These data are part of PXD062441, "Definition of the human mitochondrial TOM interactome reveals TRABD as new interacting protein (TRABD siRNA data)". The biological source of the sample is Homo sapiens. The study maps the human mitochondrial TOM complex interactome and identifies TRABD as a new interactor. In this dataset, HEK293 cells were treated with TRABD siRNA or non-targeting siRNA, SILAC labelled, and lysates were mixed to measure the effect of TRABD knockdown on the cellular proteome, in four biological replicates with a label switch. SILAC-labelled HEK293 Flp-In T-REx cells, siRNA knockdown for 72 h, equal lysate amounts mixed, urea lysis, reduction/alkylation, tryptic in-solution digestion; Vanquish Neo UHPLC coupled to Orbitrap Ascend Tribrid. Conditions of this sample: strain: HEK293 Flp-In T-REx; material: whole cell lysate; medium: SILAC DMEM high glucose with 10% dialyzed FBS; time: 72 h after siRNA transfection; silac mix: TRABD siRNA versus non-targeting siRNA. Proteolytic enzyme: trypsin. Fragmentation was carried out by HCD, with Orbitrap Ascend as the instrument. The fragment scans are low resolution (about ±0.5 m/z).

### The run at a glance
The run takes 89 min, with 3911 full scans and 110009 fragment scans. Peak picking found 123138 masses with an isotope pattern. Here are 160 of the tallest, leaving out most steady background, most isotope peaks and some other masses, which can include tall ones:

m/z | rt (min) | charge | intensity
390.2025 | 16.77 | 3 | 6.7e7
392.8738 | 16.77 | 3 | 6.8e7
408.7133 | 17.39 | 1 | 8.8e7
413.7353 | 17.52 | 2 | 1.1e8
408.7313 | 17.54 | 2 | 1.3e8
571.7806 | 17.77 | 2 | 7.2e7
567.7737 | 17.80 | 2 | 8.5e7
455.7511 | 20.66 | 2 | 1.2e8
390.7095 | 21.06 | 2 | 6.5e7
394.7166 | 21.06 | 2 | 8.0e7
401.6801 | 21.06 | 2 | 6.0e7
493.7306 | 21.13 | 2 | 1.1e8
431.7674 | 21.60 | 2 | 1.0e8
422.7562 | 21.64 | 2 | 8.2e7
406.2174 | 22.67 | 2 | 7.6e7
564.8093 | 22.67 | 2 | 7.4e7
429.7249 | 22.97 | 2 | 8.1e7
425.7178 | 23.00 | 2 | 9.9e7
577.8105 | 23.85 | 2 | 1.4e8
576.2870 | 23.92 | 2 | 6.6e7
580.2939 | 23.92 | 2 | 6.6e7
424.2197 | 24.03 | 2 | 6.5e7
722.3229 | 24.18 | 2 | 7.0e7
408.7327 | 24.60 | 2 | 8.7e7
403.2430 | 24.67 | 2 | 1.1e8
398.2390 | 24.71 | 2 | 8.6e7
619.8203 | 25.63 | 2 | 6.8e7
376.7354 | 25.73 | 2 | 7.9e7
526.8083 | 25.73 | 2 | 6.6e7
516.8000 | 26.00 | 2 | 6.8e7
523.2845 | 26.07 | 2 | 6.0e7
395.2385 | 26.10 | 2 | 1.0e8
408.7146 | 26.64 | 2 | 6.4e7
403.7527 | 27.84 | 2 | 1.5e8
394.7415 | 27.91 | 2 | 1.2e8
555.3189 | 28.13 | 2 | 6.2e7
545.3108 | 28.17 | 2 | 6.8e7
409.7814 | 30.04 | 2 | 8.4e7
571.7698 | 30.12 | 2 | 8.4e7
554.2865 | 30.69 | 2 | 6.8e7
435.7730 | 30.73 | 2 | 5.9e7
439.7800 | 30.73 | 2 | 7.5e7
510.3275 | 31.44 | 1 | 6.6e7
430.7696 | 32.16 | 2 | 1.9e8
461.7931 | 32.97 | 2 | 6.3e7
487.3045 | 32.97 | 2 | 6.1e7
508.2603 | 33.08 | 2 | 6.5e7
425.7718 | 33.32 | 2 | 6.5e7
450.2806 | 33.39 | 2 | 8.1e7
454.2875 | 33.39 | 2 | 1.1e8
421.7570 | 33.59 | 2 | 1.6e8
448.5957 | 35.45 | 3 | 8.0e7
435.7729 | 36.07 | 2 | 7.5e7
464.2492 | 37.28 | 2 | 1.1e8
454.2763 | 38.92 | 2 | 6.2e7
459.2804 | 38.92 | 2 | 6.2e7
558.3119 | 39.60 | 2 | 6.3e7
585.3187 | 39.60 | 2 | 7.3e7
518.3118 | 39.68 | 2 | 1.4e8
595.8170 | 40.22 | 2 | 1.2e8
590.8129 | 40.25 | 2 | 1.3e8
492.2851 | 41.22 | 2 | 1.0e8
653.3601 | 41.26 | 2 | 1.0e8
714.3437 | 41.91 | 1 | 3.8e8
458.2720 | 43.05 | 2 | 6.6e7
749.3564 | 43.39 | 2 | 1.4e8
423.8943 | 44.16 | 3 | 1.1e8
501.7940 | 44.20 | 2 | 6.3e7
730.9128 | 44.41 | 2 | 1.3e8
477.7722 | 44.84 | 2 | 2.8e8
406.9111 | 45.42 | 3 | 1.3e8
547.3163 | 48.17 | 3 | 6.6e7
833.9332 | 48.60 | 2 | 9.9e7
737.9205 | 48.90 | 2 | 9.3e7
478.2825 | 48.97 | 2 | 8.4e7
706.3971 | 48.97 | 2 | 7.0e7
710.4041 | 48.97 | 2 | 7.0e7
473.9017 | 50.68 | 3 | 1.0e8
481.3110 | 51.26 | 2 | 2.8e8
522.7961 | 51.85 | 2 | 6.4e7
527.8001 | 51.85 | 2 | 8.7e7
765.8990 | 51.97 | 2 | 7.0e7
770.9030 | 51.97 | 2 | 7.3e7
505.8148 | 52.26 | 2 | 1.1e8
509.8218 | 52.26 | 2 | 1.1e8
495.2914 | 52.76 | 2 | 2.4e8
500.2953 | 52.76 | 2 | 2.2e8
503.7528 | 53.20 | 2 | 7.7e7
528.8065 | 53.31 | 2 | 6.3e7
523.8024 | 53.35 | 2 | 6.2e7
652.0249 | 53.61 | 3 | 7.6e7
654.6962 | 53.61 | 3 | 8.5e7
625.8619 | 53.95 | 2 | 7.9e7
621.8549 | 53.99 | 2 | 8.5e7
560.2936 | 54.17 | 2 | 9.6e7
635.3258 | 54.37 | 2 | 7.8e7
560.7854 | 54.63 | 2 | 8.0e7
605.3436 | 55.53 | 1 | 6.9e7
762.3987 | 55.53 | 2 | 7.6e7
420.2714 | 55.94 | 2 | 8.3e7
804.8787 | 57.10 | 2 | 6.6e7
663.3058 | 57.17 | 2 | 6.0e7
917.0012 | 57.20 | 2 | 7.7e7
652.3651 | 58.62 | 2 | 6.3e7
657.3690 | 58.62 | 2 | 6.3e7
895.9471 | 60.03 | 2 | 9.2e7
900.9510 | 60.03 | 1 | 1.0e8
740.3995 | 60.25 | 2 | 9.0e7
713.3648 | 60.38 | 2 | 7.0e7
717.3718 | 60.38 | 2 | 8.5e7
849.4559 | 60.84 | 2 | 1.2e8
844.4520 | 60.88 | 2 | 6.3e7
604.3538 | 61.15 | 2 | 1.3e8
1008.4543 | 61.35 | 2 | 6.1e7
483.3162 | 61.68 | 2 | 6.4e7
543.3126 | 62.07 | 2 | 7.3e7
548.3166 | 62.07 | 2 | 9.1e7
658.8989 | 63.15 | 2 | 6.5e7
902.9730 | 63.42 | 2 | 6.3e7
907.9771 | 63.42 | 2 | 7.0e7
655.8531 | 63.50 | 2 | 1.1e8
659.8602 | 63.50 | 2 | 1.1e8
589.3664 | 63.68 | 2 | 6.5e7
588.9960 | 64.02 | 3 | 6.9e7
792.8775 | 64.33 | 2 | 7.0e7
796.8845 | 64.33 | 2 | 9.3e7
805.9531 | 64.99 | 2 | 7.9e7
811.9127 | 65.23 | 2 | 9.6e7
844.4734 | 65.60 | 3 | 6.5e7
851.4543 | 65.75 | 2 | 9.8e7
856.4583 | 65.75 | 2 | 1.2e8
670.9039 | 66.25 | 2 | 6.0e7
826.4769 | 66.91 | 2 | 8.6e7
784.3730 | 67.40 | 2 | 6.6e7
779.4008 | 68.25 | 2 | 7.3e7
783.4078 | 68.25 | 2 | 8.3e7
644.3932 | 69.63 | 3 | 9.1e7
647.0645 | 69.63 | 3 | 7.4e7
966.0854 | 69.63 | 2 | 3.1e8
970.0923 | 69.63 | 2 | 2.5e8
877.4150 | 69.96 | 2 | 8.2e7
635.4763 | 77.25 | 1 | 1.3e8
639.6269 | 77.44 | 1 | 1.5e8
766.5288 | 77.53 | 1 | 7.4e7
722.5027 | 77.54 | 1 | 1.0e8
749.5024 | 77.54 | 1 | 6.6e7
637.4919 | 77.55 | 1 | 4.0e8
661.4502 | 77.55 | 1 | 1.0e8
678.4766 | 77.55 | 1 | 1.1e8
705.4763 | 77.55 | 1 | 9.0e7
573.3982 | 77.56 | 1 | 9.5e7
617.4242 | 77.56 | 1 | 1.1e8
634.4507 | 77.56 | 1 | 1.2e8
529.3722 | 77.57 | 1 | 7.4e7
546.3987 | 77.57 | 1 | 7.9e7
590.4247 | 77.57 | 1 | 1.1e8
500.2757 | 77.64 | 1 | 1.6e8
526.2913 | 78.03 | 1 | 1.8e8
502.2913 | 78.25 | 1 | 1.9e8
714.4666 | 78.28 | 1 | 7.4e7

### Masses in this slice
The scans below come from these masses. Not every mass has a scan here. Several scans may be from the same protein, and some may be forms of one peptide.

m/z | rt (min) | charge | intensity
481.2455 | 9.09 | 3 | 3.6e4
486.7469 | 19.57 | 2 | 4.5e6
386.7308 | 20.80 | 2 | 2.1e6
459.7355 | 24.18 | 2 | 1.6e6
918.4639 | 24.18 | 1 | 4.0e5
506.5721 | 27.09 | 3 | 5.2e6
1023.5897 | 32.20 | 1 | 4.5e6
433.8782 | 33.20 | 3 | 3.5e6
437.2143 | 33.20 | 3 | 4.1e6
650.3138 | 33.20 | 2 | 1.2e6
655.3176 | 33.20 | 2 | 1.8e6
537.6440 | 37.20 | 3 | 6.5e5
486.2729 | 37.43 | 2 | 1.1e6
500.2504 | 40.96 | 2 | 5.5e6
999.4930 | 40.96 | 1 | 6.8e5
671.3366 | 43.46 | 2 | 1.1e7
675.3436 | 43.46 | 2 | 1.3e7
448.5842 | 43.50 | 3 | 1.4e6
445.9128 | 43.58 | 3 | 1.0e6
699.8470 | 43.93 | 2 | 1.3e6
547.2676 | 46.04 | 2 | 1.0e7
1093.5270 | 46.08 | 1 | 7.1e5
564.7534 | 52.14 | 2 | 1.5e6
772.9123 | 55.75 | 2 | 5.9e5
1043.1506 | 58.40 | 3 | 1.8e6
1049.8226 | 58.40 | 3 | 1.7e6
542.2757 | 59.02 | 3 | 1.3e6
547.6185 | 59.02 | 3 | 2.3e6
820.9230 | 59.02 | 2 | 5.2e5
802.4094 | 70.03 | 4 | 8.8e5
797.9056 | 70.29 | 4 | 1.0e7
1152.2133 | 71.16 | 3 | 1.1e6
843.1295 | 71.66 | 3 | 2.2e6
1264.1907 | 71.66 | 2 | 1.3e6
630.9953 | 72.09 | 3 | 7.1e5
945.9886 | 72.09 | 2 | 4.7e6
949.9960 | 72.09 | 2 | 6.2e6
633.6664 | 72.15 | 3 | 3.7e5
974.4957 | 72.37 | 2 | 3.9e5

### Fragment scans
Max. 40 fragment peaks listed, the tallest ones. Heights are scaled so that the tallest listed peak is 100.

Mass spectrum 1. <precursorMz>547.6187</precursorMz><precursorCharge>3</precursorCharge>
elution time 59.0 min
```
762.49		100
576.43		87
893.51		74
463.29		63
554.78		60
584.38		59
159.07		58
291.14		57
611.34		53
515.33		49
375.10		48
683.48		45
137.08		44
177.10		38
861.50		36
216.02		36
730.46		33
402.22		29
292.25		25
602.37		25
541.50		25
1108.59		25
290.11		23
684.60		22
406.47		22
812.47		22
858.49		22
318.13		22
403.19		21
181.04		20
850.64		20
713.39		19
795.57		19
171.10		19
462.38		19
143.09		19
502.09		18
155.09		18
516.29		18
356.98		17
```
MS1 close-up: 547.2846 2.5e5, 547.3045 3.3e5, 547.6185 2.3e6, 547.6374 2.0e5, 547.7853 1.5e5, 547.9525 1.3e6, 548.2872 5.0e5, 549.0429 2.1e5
Possible sequences:
1. QSGFLSQMWIGDK[+8.0142]K[+8.0142] - 0.99
What each peak is: 137.08 = y1-H2O | 155.09 = y1 | 159.07 = immonium W | 216.02 = b2 | 291.14 = y2 | 375.10 = b7(2+) | 402.22 = b4-H2O | 406.47 = y3 | 463.29 = y4 | 554.78 = y9(2+) | 576.43 = y5 | 602.37 = b6-H2O or y10-H2O(2+) | 611.34 = y10(2+) | 713.39 = y12(2+) | 762.49 = y6 | 893.51 = y7 | 1108.59 = y9

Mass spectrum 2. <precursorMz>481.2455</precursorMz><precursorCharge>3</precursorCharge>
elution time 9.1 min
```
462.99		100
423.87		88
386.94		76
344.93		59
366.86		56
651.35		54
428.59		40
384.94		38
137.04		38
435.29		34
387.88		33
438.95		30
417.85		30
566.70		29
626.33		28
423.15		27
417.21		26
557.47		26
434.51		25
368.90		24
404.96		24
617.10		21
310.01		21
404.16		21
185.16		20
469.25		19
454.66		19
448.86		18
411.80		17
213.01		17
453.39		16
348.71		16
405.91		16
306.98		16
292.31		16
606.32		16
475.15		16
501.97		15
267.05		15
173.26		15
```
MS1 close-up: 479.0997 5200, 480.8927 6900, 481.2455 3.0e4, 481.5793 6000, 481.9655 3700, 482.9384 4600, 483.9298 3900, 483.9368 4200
Possible sequences:
1. TAHETDK[+8.0142]SEGGK[+8.0142]R[+10.0083] - 0.99
What each peak is: 185.16 = y1 | 423.87 = y11(3+) | 435.29 = y4 | 566.70 = y10(2+) | 651.35 = y6

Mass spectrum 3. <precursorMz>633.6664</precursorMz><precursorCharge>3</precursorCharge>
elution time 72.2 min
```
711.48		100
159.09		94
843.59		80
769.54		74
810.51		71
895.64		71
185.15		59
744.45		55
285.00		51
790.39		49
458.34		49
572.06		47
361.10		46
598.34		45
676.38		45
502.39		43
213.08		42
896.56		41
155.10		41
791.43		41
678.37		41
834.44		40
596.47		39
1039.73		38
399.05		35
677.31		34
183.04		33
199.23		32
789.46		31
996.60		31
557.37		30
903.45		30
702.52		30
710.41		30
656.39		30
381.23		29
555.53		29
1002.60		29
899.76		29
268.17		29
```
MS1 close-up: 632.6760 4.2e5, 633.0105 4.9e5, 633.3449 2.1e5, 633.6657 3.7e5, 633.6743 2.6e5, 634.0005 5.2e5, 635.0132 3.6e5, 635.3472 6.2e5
Possible sequences:
1. LQGGFVWDWVDQSLIK[+8.0142] - 0.90
What each peak is: 155.10 = y1 | 159.09 = immonium W | 268.17 = y2 | 381.23 = y3 | 596.47 = y5 | 711.48 = y6 | 810.51 = y7 | 903.45 = b8 | 996.60 = y8

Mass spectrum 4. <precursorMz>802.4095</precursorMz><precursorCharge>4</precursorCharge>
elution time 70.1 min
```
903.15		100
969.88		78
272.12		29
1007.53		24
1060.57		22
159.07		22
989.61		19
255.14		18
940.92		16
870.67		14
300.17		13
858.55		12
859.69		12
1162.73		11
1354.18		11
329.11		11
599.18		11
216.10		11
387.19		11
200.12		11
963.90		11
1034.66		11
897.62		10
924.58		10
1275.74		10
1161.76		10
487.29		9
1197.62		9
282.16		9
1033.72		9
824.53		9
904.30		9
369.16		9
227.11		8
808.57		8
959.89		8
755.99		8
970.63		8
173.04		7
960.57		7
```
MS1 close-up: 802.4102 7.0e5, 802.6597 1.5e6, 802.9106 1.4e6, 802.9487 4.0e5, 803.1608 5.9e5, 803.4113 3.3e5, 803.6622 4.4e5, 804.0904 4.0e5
Possible sequences:
1. WLSLPGETR[+10.0083]PLILC[+57.0215]EYAHAMGNSLGGFAK[+8.0142] - 0.99
What each peak is: 159.07 = immonium W | 272.12 = a2 | 282.16 = b2-H2O | 300.17 = b2 | 369.16 = b3-H2O | 387.19 = b3 | 487.29 = y5 | 858.55 = y9 | 903.15 = y25(3+) | 940.92 = y26(3+) | 969.88 = y27(3+) or b16(2+) | 989.61 = y10 | 1007.53 = y28(3+) | 1060.57 = y11 | 1197.62 = y12 | 1354.18 = y25(2+)

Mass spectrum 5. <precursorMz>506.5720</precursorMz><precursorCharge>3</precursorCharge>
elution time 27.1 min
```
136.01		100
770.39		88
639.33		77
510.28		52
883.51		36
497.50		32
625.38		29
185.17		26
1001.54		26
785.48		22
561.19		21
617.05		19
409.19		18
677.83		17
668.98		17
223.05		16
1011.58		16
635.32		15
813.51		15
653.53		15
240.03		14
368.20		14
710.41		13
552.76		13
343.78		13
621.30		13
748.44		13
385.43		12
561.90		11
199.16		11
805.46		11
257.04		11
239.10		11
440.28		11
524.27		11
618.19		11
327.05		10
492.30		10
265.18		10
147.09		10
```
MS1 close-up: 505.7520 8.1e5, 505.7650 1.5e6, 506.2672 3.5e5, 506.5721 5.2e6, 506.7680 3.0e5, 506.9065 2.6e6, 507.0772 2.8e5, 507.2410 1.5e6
Possible sequences:
1. YSQQQLMETSHR[+10.0083] - 0.99
What each peak is: 136.01 = immonium Y | 185.17 = y1 | 223.05 = a2 | 409.19 = y3 | 440.28 = b7(2+) | 492.30 = y4-H2O | 497.50 = y8-H2O(2+) | 510.28 = y4 | 621.30 = y5-H2O | 625.38 = y10-H2O(2+) | 635.32 = b5 | 639.33 = y5 | 668.98 = y11-H2O(2+) | 677.83 = y11(2+) | 748.44 = b6 | 770.39 = y6 | 883.51 = y7 | 1011.58 = y8

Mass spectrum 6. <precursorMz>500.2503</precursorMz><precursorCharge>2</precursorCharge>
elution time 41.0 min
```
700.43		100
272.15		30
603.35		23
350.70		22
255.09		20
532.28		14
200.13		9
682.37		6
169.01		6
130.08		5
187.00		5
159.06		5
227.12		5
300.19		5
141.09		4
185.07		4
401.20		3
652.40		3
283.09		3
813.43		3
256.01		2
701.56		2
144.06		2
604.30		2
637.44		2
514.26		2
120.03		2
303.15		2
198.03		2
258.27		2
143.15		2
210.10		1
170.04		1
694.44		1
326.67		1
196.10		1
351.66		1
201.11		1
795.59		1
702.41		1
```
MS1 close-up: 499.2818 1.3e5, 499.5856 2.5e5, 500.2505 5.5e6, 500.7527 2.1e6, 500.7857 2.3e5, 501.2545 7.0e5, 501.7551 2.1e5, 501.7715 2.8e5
Possible sequences:
1. WLPAMSER[+10.0083] - 0.99
What each peak is: 185.07 = y1 | 272.15 = a2 | 300.19 = b2 | 350.70 = y6(2+) | 401.20 = y3 | 532.28 = y4 | 603.35 = y5 | 604.30 = y5 13C | 682.37 = y6-H2O | 700.43 = y6 | 701.56 = y6 13C | 813.43 = y7

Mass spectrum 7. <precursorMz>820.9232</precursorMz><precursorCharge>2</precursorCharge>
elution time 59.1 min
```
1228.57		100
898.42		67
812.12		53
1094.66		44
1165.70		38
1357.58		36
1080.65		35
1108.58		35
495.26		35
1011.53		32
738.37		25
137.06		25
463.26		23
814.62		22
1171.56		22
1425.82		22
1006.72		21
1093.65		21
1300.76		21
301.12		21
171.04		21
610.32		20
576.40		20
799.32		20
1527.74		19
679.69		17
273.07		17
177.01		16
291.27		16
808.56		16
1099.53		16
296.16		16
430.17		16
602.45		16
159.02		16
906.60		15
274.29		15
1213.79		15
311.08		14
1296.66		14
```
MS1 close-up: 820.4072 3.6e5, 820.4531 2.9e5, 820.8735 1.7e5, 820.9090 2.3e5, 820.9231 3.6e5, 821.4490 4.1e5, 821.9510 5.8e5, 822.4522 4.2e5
The same neutral mass as scan 1, at another charge and at about the same time. Recurring here: scan 1's y2, y4, y5 and y9.
Possible sequences:
1. QSGFLSQMWIGDK[+8.0142]K[+8.0142] - 0.75
2. other - 0.25
What each peak is: 137.06 = y1-H2O | 159.02 = immonium W | 273.07 = b3 | 291.27 = y2 | 463.26 = y4 | 576.40 = y5 | 602.45 = b6-H2O or y10-H2O(2+) | 812.12 = prec-H2O(2+) | 1108.58 = y9 | 1425.82 = y12

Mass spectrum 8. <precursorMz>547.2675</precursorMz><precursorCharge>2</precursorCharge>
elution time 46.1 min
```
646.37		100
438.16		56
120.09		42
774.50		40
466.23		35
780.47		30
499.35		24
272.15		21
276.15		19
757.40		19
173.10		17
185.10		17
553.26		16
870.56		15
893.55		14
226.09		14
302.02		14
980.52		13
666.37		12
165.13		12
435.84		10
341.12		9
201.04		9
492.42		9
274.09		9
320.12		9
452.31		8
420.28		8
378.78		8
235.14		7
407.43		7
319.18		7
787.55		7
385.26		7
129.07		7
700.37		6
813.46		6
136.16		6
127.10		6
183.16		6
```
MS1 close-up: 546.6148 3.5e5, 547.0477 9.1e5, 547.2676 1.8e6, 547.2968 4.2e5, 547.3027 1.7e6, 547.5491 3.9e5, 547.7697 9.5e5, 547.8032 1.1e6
Possible sequences:
1. GDFQFNISR[+10.0083] - 0.99
What each peak is: 120.09 = immonium F | 173.10 = b2 | 185.10 = y1 | 272.15 = y2 | 302.02 = b3-H2O | 320.12 = b3 | 378.78 = y6-H2O(2+) | 385.26 = y3 | 452.31 = y7-H2O(2+) | 499.35 = y4 | 646.37 = y5 | 757.40 = y6-NH3 | 774.50 = y6

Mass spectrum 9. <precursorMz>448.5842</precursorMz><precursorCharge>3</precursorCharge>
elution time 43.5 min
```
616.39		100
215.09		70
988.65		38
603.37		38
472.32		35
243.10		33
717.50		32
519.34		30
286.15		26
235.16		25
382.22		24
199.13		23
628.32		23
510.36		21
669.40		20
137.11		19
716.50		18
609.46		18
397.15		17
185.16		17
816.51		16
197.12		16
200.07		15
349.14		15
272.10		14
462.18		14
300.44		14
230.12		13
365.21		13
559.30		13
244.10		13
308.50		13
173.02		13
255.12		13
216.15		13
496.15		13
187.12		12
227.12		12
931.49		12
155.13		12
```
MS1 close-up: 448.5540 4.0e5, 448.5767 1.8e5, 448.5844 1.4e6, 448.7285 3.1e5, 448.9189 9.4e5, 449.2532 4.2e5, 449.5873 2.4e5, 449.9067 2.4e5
Possible sequences:
1. IELGDVTPHNIK[+8.0142] - 0.99
What each peak is: 137.11 = y1-H2O | 155.13 = y1 | 215.09 = a2 | 243.10 = b2 | 382.22 = y3 | 510.36 = b5-H2O | 519.34 = y4 | 616.39 = y5 | 717.50 = y6 | 816.51 = y7 | 931.49 = y8 | 988.65 = y9

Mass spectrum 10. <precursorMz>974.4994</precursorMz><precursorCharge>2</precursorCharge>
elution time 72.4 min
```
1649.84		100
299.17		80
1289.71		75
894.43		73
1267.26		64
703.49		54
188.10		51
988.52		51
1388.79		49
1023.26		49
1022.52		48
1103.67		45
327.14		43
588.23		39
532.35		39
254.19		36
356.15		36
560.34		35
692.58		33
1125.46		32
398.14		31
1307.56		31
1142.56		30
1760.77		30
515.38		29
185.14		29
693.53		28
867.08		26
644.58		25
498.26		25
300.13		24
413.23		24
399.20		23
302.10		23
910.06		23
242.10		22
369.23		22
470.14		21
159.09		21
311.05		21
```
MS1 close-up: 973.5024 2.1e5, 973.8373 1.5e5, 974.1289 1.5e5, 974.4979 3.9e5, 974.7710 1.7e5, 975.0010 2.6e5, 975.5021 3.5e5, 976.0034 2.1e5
Possible sequences:
1. [+57.0215]-LQGGFVWDWVDQSLIK - 0.75
2. other - 0.25
What each peak is: 159.09 = immonium W | 242.10 = y2-H2O | 299.17 = b2 | 356.15 = b3 | 413.23 = b4 | 532.35 = a5 | 560.34 = b5 | 588.23 = y5 | 703.49 = y6 | 988.52 = y8 | 1103.67 = y9 | 1289.71 = y10 | 1388.79 = y11 | 1649.84 = y14

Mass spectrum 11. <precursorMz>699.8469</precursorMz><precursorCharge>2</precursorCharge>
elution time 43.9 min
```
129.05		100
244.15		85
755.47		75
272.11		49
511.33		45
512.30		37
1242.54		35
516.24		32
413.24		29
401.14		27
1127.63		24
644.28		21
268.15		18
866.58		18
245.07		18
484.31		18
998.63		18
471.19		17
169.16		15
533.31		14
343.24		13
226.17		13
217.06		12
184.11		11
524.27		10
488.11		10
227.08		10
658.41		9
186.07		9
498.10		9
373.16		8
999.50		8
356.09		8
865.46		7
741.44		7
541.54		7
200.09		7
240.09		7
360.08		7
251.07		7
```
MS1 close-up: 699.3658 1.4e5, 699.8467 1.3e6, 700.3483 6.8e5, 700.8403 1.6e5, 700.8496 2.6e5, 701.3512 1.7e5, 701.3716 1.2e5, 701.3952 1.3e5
Possible sequences:
1. [+57.0215]-VDEDQPFPAVPK - 0.85
2. other - 0.15
What each peak is: 129.05 = a1 | 226.17 = y2-H2O | 244.15 = y2 or a2 | 272.11 = b2 | 343.24 = y3 | 373.16 = a3 | 401.14 = b3 | 488.11 = a4 | 498.10 = b4-H2O | 511.33 = y5 | 516.24 = b4 | 644.28 = b5 | 658.41 = y6 | 741.44 = b6 | 755.47 = y7 | 865.46 = y8-H2O | 866.58 = y8-NH3 | 998.63 = y9 | 999.50 = y9 13C | 1127.63 = y10 | 1242.54 = y11

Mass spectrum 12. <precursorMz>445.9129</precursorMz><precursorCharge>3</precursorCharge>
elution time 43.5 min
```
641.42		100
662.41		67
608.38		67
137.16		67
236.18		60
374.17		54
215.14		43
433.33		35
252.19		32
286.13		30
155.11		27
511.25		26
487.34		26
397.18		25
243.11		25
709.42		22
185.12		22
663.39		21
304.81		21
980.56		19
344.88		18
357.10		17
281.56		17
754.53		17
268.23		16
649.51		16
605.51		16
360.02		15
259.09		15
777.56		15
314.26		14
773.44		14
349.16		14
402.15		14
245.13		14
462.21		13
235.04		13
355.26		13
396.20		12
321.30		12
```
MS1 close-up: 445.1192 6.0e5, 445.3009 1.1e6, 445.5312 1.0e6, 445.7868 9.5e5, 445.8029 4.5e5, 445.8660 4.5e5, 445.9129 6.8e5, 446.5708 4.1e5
Relative to scan 9, this peptide measures about 8.01 Da lighter. Shared peaks include scan 9's b2. Moved by the same mass: that scan's y3 to 374.17, y4 to 511.25, y5 to 608.38, y6 to 709.42, y9 to 980.56.
Possible sequences:
1. IELGDVTPHNIK - 0.99
What each peak is: 215.14 = a2 | 243.11 = b2 | 304.81 = y5(2+) | 314.26 = b6(2+) | 355.26 = y6(2+) | 374.17 = y3 | 462.21 = y8(2+) | 511.25 = y4 | 608.38 = y5 | 709.42 = y6 | 980.56 = y9

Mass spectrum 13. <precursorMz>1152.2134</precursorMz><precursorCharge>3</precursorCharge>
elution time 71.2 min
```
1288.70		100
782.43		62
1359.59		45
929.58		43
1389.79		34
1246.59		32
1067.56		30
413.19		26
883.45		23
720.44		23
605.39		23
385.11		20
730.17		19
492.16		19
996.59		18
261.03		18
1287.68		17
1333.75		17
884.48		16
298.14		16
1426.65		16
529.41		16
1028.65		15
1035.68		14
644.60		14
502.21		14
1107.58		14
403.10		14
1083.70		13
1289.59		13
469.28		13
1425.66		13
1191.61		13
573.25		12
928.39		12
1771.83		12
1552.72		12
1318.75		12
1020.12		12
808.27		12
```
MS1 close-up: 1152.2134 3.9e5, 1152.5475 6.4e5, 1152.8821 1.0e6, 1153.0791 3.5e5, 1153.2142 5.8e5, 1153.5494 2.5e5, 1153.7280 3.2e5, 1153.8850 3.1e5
Possible sequences:
1. LTAAC[+57.0215]FDR[+10.0083]WDLPLSDMYTPYVFPSENGLR[+10.0083] - 0.90
What each peak is: 298.14 = y2 | 469.28 = y4 | 782.43 = y7 | 928.39 = b8-NH3 | 929.58 = y8 | 1028.65 = y9 | 1191.61 = y10 | 1246.59 = b10 | 1288.70 = y11 | 1289.59 = y11 13C | 1359.59 = b11 | 1389.79 = y12 | 1552.72 = y13 | 1771.83 = b15

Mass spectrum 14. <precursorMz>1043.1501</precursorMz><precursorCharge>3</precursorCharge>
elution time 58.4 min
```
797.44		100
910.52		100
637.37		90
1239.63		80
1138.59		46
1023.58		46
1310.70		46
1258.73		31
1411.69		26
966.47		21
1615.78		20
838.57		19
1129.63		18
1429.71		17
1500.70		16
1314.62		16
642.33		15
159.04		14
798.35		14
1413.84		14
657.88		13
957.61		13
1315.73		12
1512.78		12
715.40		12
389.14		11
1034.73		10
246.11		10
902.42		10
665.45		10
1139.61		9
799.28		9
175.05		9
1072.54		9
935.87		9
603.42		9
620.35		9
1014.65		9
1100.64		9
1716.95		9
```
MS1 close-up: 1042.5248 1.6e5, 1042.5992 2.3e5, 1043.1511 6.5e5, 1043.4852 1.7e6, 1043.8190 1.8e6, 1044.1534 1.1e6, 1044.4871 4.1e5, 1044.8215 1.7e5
Possible sequences:
1. SVDPSRPVQYEGGGADTTATDIIC[+57.0215]PMYAR - 0.99
What each peak is: 175.05 = y1 | 246.11 = y2 | 620.35 = y5-NH3 or y10(2+) | 637.37 = y5 | 642.33 = b6 | 715.40 = b14(2+) | 797.44 = y6 | 798.35 = y6 13C | 838.57 = b8 | 910.52 = y7 | 935.87 = y18(2+) or b19-H2O(2+) | 966.47 = b9 | 1023.58 = y8 | 1072.54 = y20-H2O(2+) | 1100.64 = b22-H2O(2+) | 1129.63 = b10 | 1138.59 = y9 | 1139.61 = y9 13C | 1239.63 = y10 | 1258.73 = b11 | 1310.70 = y11 | 1411.69 = y12 | 1413.84 = y26(2+) | 1429.71 = b14 | 1500.70 = b15 | 1512.78 = y13 | 1615.78 = b16 | 1716.95 = b17

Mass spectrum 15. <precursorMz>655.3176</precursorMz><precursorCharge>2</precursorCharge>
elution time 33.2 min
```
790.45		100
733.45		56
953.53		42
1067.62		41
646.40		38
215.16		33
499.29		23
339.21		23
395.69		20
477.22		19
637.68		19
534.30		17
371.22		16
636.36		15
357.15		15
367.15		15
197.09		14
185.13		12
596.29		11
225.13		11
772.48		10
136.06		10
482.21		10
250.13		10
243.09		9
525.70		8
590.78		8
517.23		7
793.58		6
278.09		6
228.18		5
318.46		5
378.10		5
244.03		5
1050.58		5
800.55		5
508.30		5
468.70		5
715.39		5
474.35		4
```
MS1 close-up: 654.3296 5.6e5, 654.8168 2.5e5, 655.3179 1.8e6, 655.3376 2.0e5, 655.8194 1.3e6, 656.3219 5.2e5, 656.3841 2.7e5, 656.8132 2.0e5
Possible sequences:
1. ELNYGPHQWR[+10.0083] - 0.99
What each peak is: 136.06 = immonium Y | 185.13 = y1 | 215.16 = a2 | 225.13 = b2-H2O | 243.09 = b2 | 339.21 = b3-H2O | 357.15 = b3 | 367.15 = y5(2+) | 371.22 = y2 | 395.69 = y6(2+) | 477.22 = y7(2+) | 482.21 = y3-NH3 | 499.29 = y3 | 534.30 = y8(2+) | 590.78 = y9(2+) | 636.36 = y4 | 646.40 = prec-H2O(2+) | 715.39 = y5-H2O | 733.45 = y5 | 790.45 = y6 | 793.58 = b7-H2O | 953.53 = y7 | 1050.58 = y8-NH3 | 1067.62 = y8

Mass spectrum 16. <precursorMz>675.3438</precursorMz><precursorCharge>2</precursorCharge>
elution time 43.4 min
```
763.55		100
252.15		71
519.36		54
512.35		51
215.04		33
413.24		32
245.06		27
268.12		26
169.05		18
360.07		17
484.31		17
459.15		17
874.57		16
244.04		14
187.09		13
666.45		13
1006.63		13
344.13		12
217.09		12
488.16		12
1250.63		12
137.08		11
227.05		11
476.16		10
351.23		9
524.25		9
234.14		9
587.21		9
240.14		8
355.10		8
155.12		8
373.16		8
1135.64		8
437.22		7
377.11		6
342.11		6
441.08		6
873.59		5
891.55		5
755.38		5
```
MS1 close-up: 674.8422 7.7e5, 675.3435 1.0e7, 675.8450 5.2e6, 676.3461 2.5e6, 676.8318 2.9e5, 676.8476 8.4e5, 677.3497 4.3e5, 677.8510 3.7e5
Possible sequences:
1. VDEDQPFPAVPK[+8.0142] - 0.99
What each peak is: 137.08 = y1-H2O | 155.12 = y1 | 187.09 = a2 | 215.04 = b2 | 234.14 = y2-H2O | 252.15 = y2 | 344.13 = b3 | 351.23 = y3 | 441.08 = b4-H2O | 459.15 = b4 | 519.36 = y5 | 587.21 = b5 | 666.45 = y6 | 763.55 = y7 | 873.59 = y8-H2O | 874.57 = y8-NH3 | 891.55 = y8 | 1006.63 = y9 | 1135.64 = y10 | 1250.63 = y11

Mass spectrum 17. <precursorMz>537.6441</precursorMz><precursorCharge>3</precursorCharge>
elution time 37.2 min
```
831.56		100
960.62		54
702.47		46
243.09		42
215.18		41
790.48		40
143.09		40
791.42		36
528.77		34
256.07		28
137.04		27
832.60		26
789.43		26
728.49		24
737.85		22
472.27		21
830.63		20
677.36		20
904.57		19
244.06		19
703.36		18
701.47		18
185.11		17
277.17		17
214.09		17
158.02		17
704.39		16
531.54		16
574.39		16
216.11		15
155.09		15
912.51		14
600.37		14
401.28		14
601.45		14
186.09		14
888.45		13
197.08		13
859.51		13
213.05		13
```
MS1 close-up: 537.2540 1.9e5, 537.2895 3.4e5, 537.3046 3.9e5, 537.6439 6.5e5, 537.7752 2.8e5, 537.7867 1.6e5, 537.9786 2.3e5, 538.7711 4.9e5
Possible sequences:
1. K[+8.0142]PTLDK[+8.0142]PSPETFVK[+8.0142] - 0.50
2. other - 0.50
What each peak is: 137.04 = y1-H2O | 155.09 = y1 | 401.28 = y3 | 728.49 = y6 | 737.85 = y13(2+) | 912.51 = y8

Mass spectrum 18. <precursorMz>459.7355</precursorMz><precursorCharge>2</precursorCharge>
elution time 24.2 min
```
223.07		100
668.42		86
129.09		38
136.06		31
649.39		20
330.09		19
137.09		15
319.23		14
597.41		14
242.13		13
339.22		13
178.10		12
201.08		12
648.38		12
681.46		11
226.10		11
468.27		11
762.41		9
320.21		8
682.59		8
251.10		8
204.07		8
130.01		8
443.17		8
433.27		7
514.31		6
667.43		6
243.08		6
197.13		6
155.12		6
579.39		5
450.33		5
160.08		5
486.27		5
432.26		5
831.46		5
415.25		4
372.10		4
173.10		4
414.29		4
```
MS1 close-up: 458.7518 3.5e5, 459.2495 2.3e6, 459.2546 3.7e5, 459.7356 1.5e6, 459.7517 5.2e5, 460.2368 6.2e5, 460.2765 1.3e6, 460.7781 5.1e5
Possible sequences:
1. SYAEELAK[+8.0142] - 0.99
What each peak is: 136.06 = immonium Y | 155.12 = y1 | 223.07 = a2 | 226.10 = y2 | 251.10 = b2 | 339.22 = y3 | 433.27 = b4-H2O | 450.33 = y4-H2O | 468.27 = y4 | 579.39 = y5-H2O | 597.41 = y5 | 668.42 = y6 | 831.46 = y7

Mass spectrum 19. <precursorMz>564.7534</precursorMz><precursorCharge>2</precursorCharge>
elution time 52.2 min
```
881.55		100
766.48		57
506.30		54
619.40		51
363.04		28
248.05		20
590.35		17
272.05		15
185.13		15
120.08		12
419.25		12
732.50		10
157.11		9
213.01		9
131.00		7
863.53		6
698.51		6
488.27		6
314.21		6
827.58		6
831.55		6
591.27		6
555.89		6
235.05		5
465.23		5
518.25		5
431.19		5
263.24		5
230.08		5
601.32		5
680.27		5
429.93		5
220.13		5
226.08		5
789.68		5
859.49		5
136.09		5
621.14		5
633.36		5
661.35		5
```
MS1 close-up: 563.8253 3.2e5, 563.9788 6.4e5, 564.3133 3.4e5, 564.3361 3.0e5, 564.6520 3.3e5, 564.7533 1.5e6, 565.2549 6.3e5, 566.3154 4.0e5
Possible sequences:
1. SC[+57.0215]DFLSSFR[+10.0083] - 0.99
What each peak is: 120.08 = immonium F | 185.13 = y1 | 220.13 = a2 | 230.08 = b2-H2O | 248.05 = b2 | 314.21 = y2-H2O | 363.04 = b3 | 419.25 = y3 | 488.27 = y4-H2O | 506.30 = y4 | 555.89 = prec-H2O(2+) | 601.32 = y5-H2O | 619.40 = y5 | 766.48 = y6 | 863.53 = y7-H2O | 881.55 = y7

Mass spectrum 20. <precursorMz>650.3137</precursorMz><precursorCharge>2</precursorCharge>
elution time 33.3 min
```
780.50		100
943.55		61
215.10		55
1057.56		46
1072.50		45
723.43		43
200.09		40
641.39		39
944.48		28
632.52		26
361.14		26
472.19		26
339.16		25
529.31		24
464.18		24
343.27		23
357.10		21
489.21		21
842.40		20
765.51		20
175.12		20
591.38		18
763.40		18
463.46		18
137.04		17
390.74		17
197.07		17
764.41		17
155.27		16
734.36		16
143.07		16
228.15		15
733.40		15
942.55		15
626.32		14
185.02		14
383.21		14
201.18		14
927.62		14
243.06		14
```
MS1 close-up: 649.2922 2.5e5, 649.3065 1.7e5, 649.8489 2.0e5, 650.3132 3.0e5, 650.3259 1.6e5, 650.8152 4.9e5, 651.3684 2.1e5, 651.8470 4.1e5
Relative to scan 15, the neutral mass is about 10.01 Da lighter. Shared peaks include scan 15's b2 and b3. Shifted by that mass: scan 15's y1 to 175.12, y2 to 361.14, y3 to 489.21, y4 to 626.32, y5 to 723.43.
Possible sequences:
1. ELNYGPHQWR - 0.99
What each peak is: 175.12 = y1 | 215.10 = a2 | 243.06 = b2 | 339.16 = b3-H2O | 343.27 = y2-H2O | 357.10 = b3 | 361.14 = y2 | 390.74 = y6(2+) | 472.19 = y3-NH3 or y7(2+) | 489.21 = y3 | 529.31 = y8(2+) | 626.32 = y4 | 641.39 = prec-H2O(2+) | 723.43 = y5 | 763.40 = y6-NH3 | 780.50 = y6 | 943.55 = y7 | 944.48 = y7 13C | 1057.56 = y8

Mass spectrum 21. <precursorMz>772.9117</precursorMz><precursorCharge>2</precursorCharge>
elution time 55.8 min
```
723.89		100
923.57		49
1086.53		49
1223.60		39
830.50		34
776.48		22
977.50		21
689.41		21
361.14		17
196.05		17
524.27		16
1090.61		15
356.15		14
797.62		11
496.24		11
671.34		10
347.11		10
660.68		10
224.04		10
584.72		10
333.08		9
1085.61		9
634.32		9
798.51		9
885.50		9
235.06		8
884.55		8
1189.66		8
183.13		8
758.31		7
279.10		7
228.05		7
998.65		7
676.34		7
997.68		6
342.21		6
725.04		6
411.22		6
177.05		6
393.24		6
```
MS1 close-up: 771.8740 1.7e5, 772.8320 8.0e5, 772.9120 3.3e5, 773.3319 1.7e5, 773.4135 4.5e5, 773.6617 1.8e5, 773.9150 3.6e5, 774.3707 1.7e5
Possible sequences:
1. LNQVIFPVSYNDK[+8.0142] - 0.90
What each peak is: 228.05 = b2 | 356.15 = b3 | 634.32 = y5 | 830.50 = y7 | 977.50 = y8 | 998.65 = b9 | 1090.61 = y9 | 1189.66 = y10

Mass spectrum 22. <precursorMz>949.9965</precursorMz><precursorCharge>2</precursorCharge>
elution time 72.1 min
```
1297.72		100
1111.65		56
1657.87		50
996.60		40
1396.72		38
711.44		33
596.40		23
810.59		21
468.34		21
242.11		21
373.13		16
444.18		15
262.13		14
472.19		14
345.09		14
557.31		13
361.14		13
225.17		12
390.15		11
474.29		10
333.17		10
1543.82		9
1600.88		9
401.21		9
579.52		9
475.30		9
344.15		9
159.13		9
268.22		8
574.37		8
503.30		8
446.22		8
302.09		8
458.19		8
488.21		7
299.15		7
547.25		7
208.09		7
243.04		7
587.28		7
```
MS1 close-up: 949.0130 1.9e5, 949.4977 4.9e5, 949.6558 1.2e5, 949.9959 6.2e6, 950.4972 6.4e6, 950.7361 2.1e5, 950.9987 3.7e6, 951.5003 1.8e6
The same neutral mass as scan 3, in a different charge state and at about the same time. Shared peaks include scan 3's y2, y5, y6, y7 and y8.
Possible sequences:
1. LQGGFVWDWVDQSLIK[+8.0142] - 0.99
What each peak is: 159.13 = immonium W | 225.17 = b2-NH3 | 242.11 = b2 | 268.22 = y2 | 299.15 = b3 | 468.34 = y4 | 503.30 = b5 | 547.25 = y9-H2O(2+) | 574.37 = a6 | 596.40 = y5 | 711.44 = y6 | 810.59 = y7 | 996.60 = y8 | 1111.65 = y9 | 1297.72 = y10 | 1396.72 = y11 | 1543.82 = y12 | 1600.88 = y13 | 1657.87 = y14

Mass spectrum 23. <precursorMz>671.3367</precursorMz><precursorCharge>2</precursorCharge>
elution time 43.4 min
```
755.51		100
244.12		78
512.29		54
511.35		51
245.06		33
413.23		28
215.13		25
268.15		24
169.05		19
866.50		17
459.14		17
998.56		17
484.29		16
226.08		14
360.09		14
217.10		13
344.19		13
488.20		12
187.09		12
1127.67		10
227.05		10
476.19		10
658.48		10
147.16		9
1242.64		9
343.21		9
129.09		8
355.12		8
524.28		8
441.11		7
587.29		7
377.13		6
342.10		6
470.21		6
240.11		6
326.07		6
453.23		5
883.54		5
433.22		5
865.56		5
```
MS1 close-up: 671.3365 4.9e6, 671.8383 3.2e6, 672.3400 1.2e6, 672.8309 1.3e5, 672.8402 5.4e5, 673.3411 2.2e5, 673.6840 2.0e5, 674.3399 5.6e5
Relative to scan 11, the neutral mass is about 57.02 Da lighter. The peaks in common include scan 11's y3, y5, y6, y7, y9, y10 and y11. Moved by the same mass: that scan's b2 to 215.13, b3 to 344.19, b4 to 459.14, b5 to 587.29.
Possible sequences:
1. VDEDQPFPAVPK - 0.99
What each peak is: 129.09 = y1-H2O | 147.16 = y1 | 187.09 = a2 | 215.13 = b2 | 244.12 = y2 | 326.07 = b3-H2O | 343.21 = y3 | 344.19 = b3 | 441.11 = b4-H2O | 459.14 = b4 | 511.35 = y5 | 587.29 = b5 | 658.48 = y6 | 755.51 = y7 | 865.56 = y8-H2O | 866.50 = y8-NH3 | 883.54 = y8 | 998.56 = y9 | 1127.67 = y10 | 1242.64 = y11

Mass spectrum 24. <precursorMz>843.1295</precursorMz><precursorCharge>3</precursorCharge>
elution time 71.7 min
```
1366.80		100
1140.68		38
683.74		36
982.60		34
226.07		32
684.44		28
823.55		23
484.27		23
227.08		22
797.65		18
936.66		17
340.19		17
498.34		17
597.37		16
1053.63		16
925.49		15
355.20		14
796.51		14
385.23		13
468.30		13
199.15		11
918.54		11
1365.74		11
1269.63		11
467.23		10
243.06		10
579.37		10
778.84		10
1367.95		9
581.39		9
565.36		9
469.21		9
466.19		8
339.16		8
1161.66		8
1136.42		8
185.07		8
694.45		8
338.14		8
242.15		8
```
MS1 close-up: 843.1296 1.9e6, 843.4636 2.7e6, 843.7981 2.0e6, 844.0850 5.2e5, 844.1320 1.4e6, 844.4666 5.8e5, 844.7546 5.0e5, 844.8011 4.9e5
Possible sequences:
1. QLIELPELPQPESAGQLWLTVR[+10.0083] - 0.99
What each peak is: 185.07 = y1 | 242.15 = b2 | 338.14 = b3-NH3 | 355.20 = b3 | 385.23 = y3 | 466.19 = b4-H2O | 467.23 = b4-NH3 | 484.27 = b4 | 498.34 = y4 | 579.37 = b5-H2O | 581.39 = b10(2+) | 597.37 = b5 | 683.74 = y12(2+) | 684.44 = y5 | 694.45 = b6 | 796.51 = y14(2+) | 797.65 = y6 | 823.55 = b7 | 918.54 = b8-H2O | 925.49 = y7 | 936.66 = b8 | 982.60 = y8 | 1053.63 = y9 | 1140.68 = y10 | 1161.66 = b10 | 1269.63 = y11 | 1366.80 = y12 | 1367.95 = y12 13C

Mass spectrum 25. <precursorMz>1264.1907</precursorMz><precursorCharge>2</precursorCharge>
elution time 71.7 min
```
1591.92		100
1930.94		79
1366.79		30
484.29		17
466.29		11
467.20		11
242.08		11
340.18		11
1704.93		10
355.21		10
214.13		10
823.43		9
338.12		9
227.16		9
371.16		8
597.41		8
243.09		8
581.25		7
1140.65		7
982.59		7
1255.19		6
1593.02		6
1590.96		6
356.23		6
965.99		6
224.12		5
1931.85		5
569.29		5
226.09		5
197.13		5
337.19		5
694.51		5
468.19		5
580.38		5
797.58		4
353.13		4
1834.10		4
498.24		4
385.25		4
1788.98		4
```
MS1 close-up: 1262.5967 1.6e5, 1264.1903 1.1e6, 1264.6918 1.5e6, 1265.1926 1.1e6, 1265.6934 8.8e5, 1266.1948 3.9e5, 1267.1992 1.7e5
The same neutral mass as scan 24, at another charge and at about the same time. Recurring here: that scan's b6, b7, y3, y4, y6, y8, y10 and y12.
Possible sequences:
1. QLIELPELPQPESAGQLWLTVR[+10.0083] - 0.99
What each peak is: 214.13 = a2 | 224.12 = b2-H2O | 242.08 = b2 | 337.19 = b3-H2O | 338.12 = b3-NH3 | 355.21 = b3 | 385.25 = y3 | 466.29 = b4-H2O | 484.29 = b4 | 498.24 = y4 | 569.29 = a5 | 580.38 = b5-NH3 | 597.41 = b5 | 694.51 = b6 | 797.58 = y6 | 823.43 = b7 | 965.99 = y17(2+) | 982.59 = y8 | 1140.65 = y10 | 1255.19 = prec-H2O(2+) | 1366.79 = y12 | 1591.92 = y14 | 1593.02 = y14 13C | 1704.93 = y15 | 1834.10 = y16 | 1930.94 = y17 | 1931.85 = y17 13C

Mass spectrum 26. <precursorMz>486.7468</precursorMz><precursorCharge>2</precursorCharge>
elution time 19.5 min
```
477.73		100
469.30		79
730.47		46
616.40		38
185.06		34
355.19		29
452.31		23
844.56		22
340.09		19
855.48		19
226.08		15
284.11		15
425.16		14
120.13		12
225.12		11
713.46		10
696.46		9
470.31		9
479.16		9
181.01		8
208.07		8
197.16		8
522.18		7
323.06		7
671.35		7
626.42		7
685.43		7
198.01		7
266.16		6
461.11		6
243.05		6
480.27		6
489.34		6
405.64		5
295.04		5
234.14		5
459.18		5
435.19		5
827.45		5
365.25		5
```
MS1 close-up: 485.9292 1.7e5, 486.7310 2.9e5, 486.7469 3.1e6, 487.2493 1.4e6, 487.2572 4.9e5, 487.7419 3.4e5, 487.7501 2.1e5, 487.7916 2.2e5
Possible sequences:
1. QNNFNAVR[+10.0083] - 0.99
What each peak is: 120.13 = immonium F | 185.06 = y1 | 225.12 = b2-H2O | 226.08 = b2-NH3 | 243.05 = b2 | 266.16 = y2-H2O | 284.11 = y2 | 340.09 = b3-NH3 | 355.19 = y3 | 452.31 = y4-NH3 | 469.30 = y4 | 470.31 = y4 13C | 477.73 = prec-H2O(2+) | 616.40 = y5 | 671.35 = b6-H2O | 713.46 = y6-NH3 | 730.47 = y6 | 827.45 = y7-NH3 | 844.56 = y7

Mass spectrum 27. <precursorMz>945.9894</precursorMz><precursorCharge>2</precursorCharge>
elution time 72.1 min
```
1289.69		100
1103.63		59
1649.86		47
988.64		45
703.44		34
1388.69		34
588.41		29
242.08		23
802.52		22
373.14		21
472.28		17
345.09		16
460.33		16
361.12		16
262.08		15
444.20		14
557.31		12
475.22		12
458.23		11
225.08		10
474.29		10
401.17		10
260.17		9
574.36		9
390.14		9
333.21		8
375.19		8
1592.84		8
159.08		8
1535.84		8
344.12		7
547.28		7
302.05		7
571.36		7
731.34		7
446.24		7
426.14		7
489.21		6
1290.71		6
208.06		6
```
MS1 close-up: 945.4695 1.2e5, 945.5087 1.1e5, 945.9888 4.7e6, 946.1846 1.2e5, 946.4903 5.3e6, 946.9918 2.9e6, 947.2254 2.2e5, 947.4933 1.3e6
Compared with scan 3, the neutral mass is about 8.01 Da lighter. Moved by the same mass: scan 3's y2 to 260.17, y3 to 373.14, y5 to 588.41, y6 to 703.44, y7 to 802.52.
Possible sequences:
1. LQGGFVWDWVDQSLIK - 0.99
What each peak is: 159.08 = immonium W | 225.08 = b2-NH3 | 242.08 = b2 | 260.17 = y2 | 373.14 = y3 | 460.33 = y4 | 475.22 = a5 | 571.36 = y5-NH3 | 574.36 = a6 | 588.41 = y5 | 703.44 = y6 | 802.52 = y7 | 988.64 = y8 | 1103.63 = y9 | 1289.69 = y10 | 1290.71 = y10 13C | 1388.69 = y11 | 1535.84 = y12 | 1592.84 = y13 | 1649.86 = y14

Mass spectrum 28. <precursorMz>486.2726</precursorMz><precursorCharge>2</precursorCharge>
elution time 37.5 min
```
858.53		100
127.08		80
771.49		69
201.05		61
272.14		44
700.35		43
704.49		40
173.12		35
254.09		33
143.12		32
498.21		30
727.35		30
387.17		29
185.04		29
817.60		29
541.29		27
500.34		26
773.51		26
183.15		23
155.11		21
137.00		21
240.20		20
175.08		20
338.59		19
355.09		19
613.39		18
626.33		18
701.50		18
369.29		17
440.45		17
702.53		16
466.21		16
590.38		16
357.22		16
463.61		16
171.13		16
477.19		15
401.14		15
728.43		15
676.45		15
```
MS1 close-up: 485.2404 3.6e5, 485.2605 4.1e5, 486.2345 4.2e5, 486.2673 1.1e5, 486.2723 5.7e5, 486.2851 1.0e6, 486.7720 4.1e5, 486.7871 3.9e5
Possible sequences:
1. ISASLLDSR[+10.0083] - 0.99
What each peak is: 173.12 = a2 | 183.15 = b2-H2O | 185.04 = y1 | 201.05 = b2 | 254.09 = b3-H2O | 272.14 = y2 or b3 | 387.17 = y3 | 477.19 = prec-H2O(2+) | 500.34 = y4 | 613.39 = y5 | 700.35 = y6 | 701.50 = y6 13C | 771.49 = y7 | 858.53 = y8

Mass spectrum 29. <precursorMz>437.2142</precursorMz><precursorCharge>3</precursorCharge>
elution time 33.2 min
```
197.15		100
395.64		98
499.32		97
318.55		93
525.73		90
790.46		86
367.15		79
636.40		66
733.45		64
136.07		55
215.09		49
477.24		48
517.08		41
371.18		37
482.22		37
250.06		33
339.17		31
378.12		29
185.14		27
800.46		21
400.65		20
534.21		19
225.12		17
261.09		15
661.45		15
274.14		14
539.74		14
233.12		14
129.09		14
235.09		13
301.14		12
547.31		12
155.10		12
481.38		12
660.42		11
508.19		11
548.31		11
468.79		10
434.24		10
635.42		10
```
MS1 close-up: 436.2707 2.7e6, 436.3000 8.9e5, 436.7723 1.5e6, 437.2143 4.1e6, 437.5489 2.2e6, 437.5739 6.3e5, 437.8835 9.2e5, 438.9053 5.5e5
Same neutral mass as scan 15, in a different charge state and at about the same time. Recurring here: scan 15's y3, y4, y5, y5(2+), y6, y6(2+), y7(2+) and y8(2+).
Possible sequences:
1. ELNYGPHQWR[+10.0083] - 0.99
What each peak is: 136.07 = immonium Y | 185.14 = y1 | 225.12 = b2-H2O | 339.17 = b3-H2O | 367.15 = y5(2+) | 371.18 = y2 | 395.64 = y6(2+) | 477.24 = y7(2+) | 481.38 = y3-H2O | 499.32 = y3 | 534.21 = y8(2+) | 636.40 = y4 | 733.45 = y5 | 790.46 = y6

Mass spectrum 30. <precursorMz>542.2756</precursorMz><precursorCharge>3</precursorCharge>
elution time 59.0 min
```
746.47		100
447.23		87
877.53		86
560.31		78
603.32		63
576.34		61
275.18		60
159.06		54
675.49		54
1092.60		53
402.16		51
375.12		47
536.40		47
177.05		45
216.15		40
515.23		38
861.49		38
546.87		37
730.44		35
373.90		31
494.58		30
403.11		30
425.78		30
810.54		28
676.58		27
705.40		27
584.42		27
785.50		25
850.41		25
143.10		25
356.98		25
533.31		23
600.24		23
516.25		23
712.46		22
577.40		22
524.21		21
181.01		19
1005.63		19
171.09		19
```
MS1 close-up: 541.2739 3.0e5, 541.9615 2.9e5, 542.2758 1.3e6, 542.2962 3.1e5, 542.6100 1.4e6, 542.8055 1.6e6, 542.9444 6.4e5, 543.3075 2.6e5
Against scan 1, the neutral mass is about 16.03 Da lighter. The peaks in common include scan 1's b2 and b7(2+). Moved by the same mass: that scan's y2 to 275.18, y4 to 447.23, y5 to 560.31, y6 to 746.47, y7 to 877.53.
Possible sequences:
1. QSGFLSQMWIGDKK - 0.99
What each peak is: 159.06 = immonium W | 216.15 = b2 | 275.18 = y2 | 373.90 = y6(2+) | 375.12 = b7(2+) | 447.23 = y4 | 524.21 = b9-H2O(2+) | 533.31 = b5 | 536.40 = prec-H2O(3+) | 546.87 = y9(2+) | 560.31 = y5 | 603.32 = y10(2+) | 705.40 = y12(2+) | 746.47 = y6 | 877.53 = y7 | 1005.63 = y8 | 1092.60 = y9

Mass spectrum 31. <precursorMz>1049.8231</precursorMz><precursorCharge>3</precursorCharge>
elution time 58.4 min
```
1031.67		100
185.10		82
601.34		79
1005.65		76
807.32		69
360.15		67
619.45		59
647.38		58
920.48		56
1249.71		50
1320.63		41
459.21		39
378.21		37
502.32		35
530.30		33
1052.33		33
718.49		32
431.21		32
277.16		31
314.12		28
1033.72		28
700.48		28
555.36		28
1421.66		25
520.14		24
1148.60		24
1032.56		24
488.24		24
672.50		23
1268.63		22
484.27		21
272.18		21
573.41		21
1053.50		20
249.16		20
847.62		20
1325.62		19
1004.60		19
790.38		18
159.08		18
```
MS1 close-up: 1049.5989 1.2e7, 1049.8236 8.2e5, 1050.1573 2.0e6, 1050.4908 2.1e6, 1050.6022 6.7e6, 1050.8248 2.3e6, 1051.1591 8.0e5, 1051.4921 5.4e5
Possible sequences:
1. SVDPSR[+10.0083]PVQYEGGGADTTATDIIC[+57.0215]PMYAR[+10.0083] - 0.90
What each peak is: 159.08 = a2 | 185.10 = y1 | 647.38 = y5 | 790.38 = y6-NH3 | 807.32 = y6 | 920.48 = y7 | 1033.72 = y8 | 1148.60 = y9 | 1249.71 = y10 | 1268.63 = b11 | 1320.63 = y11 | 1325.62 = b12 | 1421.66 = y12

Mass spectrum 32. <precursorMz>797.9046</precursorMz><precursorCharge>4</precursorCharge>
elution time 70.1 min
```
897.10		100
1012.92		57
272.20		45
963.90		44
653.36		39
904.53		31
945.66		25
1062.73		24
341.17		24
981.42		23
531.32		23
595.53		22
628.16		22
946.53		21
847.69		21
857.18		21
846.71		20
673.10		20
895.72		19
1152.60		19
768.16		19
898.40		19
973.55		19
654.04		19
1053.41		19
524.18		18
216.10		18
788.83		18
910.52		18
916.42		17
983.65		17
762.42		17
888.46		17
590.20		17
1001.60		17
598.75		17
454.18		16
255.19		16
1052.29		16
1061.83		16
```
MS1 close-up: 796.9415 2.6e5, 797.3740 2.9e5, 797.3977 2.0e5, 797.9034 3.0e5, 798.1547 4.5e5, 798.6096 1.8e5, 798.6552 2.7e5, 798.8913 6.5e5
Possible sequences:
1. WLSLPGETRPLILC[+57.0215]EYAHAMGNSLGGFAK - 0.90
What each peak is: 272.20 = a2 | 595.53 = y12(2+) | 857.18 = y16(2+) | 897.10 = y25(3+) | 904.53 = b24(3+) or y17-H2O(2+) | 963.90 = y27(3+) | 981.42 = y10 | 1001.60 = y28(3+) | 1052.29 = y11

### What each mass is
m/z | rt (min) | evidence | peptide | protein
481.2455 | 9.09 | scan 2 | TAHETDK[+8.0142]SEGGK[+8.0142]R[+10.0083] | CBX1
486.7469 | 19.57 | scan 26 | QNNFNAVR[+10.0083] | lacZ
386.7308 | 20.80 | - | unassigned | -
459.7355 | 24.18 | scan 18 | SYAEELAK[+8.0142] | HSD17B12
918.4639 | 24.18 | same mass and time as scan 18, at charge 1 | SYAEELAK[+8.0142] | HSD17B12
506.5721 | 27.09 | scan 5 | YSQQQLMETSHR[+10.0083] | lacZ
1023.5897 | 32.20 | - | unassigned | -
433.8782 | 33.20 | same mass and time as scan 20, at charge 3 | ELNYGPHQWR | lacZ
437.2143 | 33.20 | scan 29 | ELNYGPHQWR[+10.0083] | lacZ
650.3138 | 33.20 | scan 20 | ELNYGPHQWR | lacZ
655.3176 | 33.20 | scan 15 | ELNYGPHQWR[+10.0083] | lacZ
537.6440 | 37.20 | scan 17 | K[+8.0142]PTLDK[+8.0142]PSPETFVK[+8.0142] (only a guess) | HSD17B12, if the peptide is right
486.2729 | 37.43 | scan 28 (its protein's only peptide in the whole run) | ISASLLDSR[+10.0083] | EMC8 (rests on one peptide)
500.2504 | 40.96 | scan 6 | WLPAMSER[+10.0083] | lacZ
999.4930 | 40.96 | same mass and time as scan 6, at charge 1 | WLPAMSER[+10.0083] | lacZ
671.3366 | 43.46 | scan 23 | VDEDQPFPAVPK | lacZ
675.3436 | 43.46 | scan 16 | VDEDQPFPAVPK[+8.0142] | lacZ
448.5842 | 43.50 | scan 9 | IELGDVTPHNIK[+8.0142] | NAA50
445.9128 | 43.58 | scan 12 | IELGDVTPHNIK | NAA50
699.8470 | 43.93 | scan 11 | [+57.0215]-VDEDQPFPAVPK | lacZ
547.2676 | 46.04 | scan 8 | GDFQFNISR[+10.0083] | lacZ
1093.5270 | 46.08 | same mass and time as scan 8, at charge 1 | GDFQFNISR[+10.0083] | lacZ
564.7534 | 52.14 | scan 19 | SC[+57.0215]DFLSSFR[+10.0083] | SERPINB6
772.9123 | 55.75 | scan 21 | LNQVIFPVSYNDK[+8.0142] | NAA50
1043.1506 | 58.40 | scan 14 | SVDPSRPVQYEGGGADTTATDIIC[+57.0215]PMYAR | lacZ
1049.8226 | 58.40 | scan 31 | SVDPSR[+10.0083]PVQYEGGGADTTATDIIC[+57.0215]PMYAR[+10.0083] | lacZ
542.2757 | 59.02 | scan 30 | QSGFLSQMWIGDKK | lacZ
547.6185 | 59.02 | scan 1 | QSGFLSQMWIGDK[+8.0142]K[+8.0142] | lacZ
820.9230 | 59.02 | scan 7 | QSGFLSQMWIGDK[+8.0142]K[+8.0142] (uncertain) | lacZ, if the peptide is right
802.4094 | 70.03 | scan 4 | WLSLPGETR[+10.0083]PLILC[+57.0215]EYAHAMGNSLGGFAK[+8.0142] | lacZ
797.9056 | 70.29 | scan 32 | WLSLPGETRPLILC[+57.0215]EYAHAMGNSLGGFAK | lacZ
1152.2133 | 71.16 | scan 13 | LTAAC[+57.0215]FDR[+10.0083]WDLPLSDMYTPYVFPSENGLR[+10.0083] | lacZ
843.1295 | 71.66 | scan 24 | QLIELPELPQPESAGQLWLTVR[+10.0083] | lacZ
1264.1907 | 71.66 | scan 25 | QLIELPELPQPESAGQLWLTVR[+10.0083] | lacZ
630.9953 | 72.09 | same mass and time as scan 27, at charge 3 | LQGGFVWDWVDQSLIK | lacZ
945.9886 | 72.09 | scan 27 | LQGGFVWDWVDQSLIK | lacZ
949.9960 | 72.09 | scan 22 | LQGGFVWDWVDQSLIK[+8.0142] | lacZ
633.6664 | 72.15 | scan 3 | LQGGFVWDWVDQSLIK[+8.0142] | lacZ
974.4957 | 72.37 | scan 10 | [+57.0215]-LQGGFVWDWVDQSLIK (uncertain) | lacZ, if the peptide is right

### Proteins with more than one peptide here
- Scans 1, 3, 4, 5, 6, 8, 11, 13, 14, 15, 16, 20, 22, 23, 24, 25, 26, 27, 29, 30, 31 and 32: 12 peptides of Beta-galactosidase (lacZ, P00722, Escherichia coli). These scans cover residues 382-389, 433-440, 478-518, 524-552, 563-578, 679-700, 762-775, 911-939 and 944-974 of its 1024 residues. Scans 7 and 10 may belong here too.
- Scans 9, 12 and 21: 2 peptides of N-alpha-acetyltransferase 50 (NAA50, Q9GZZ1). These scans cover residues 6-17 and 22-34 of its 169 residues.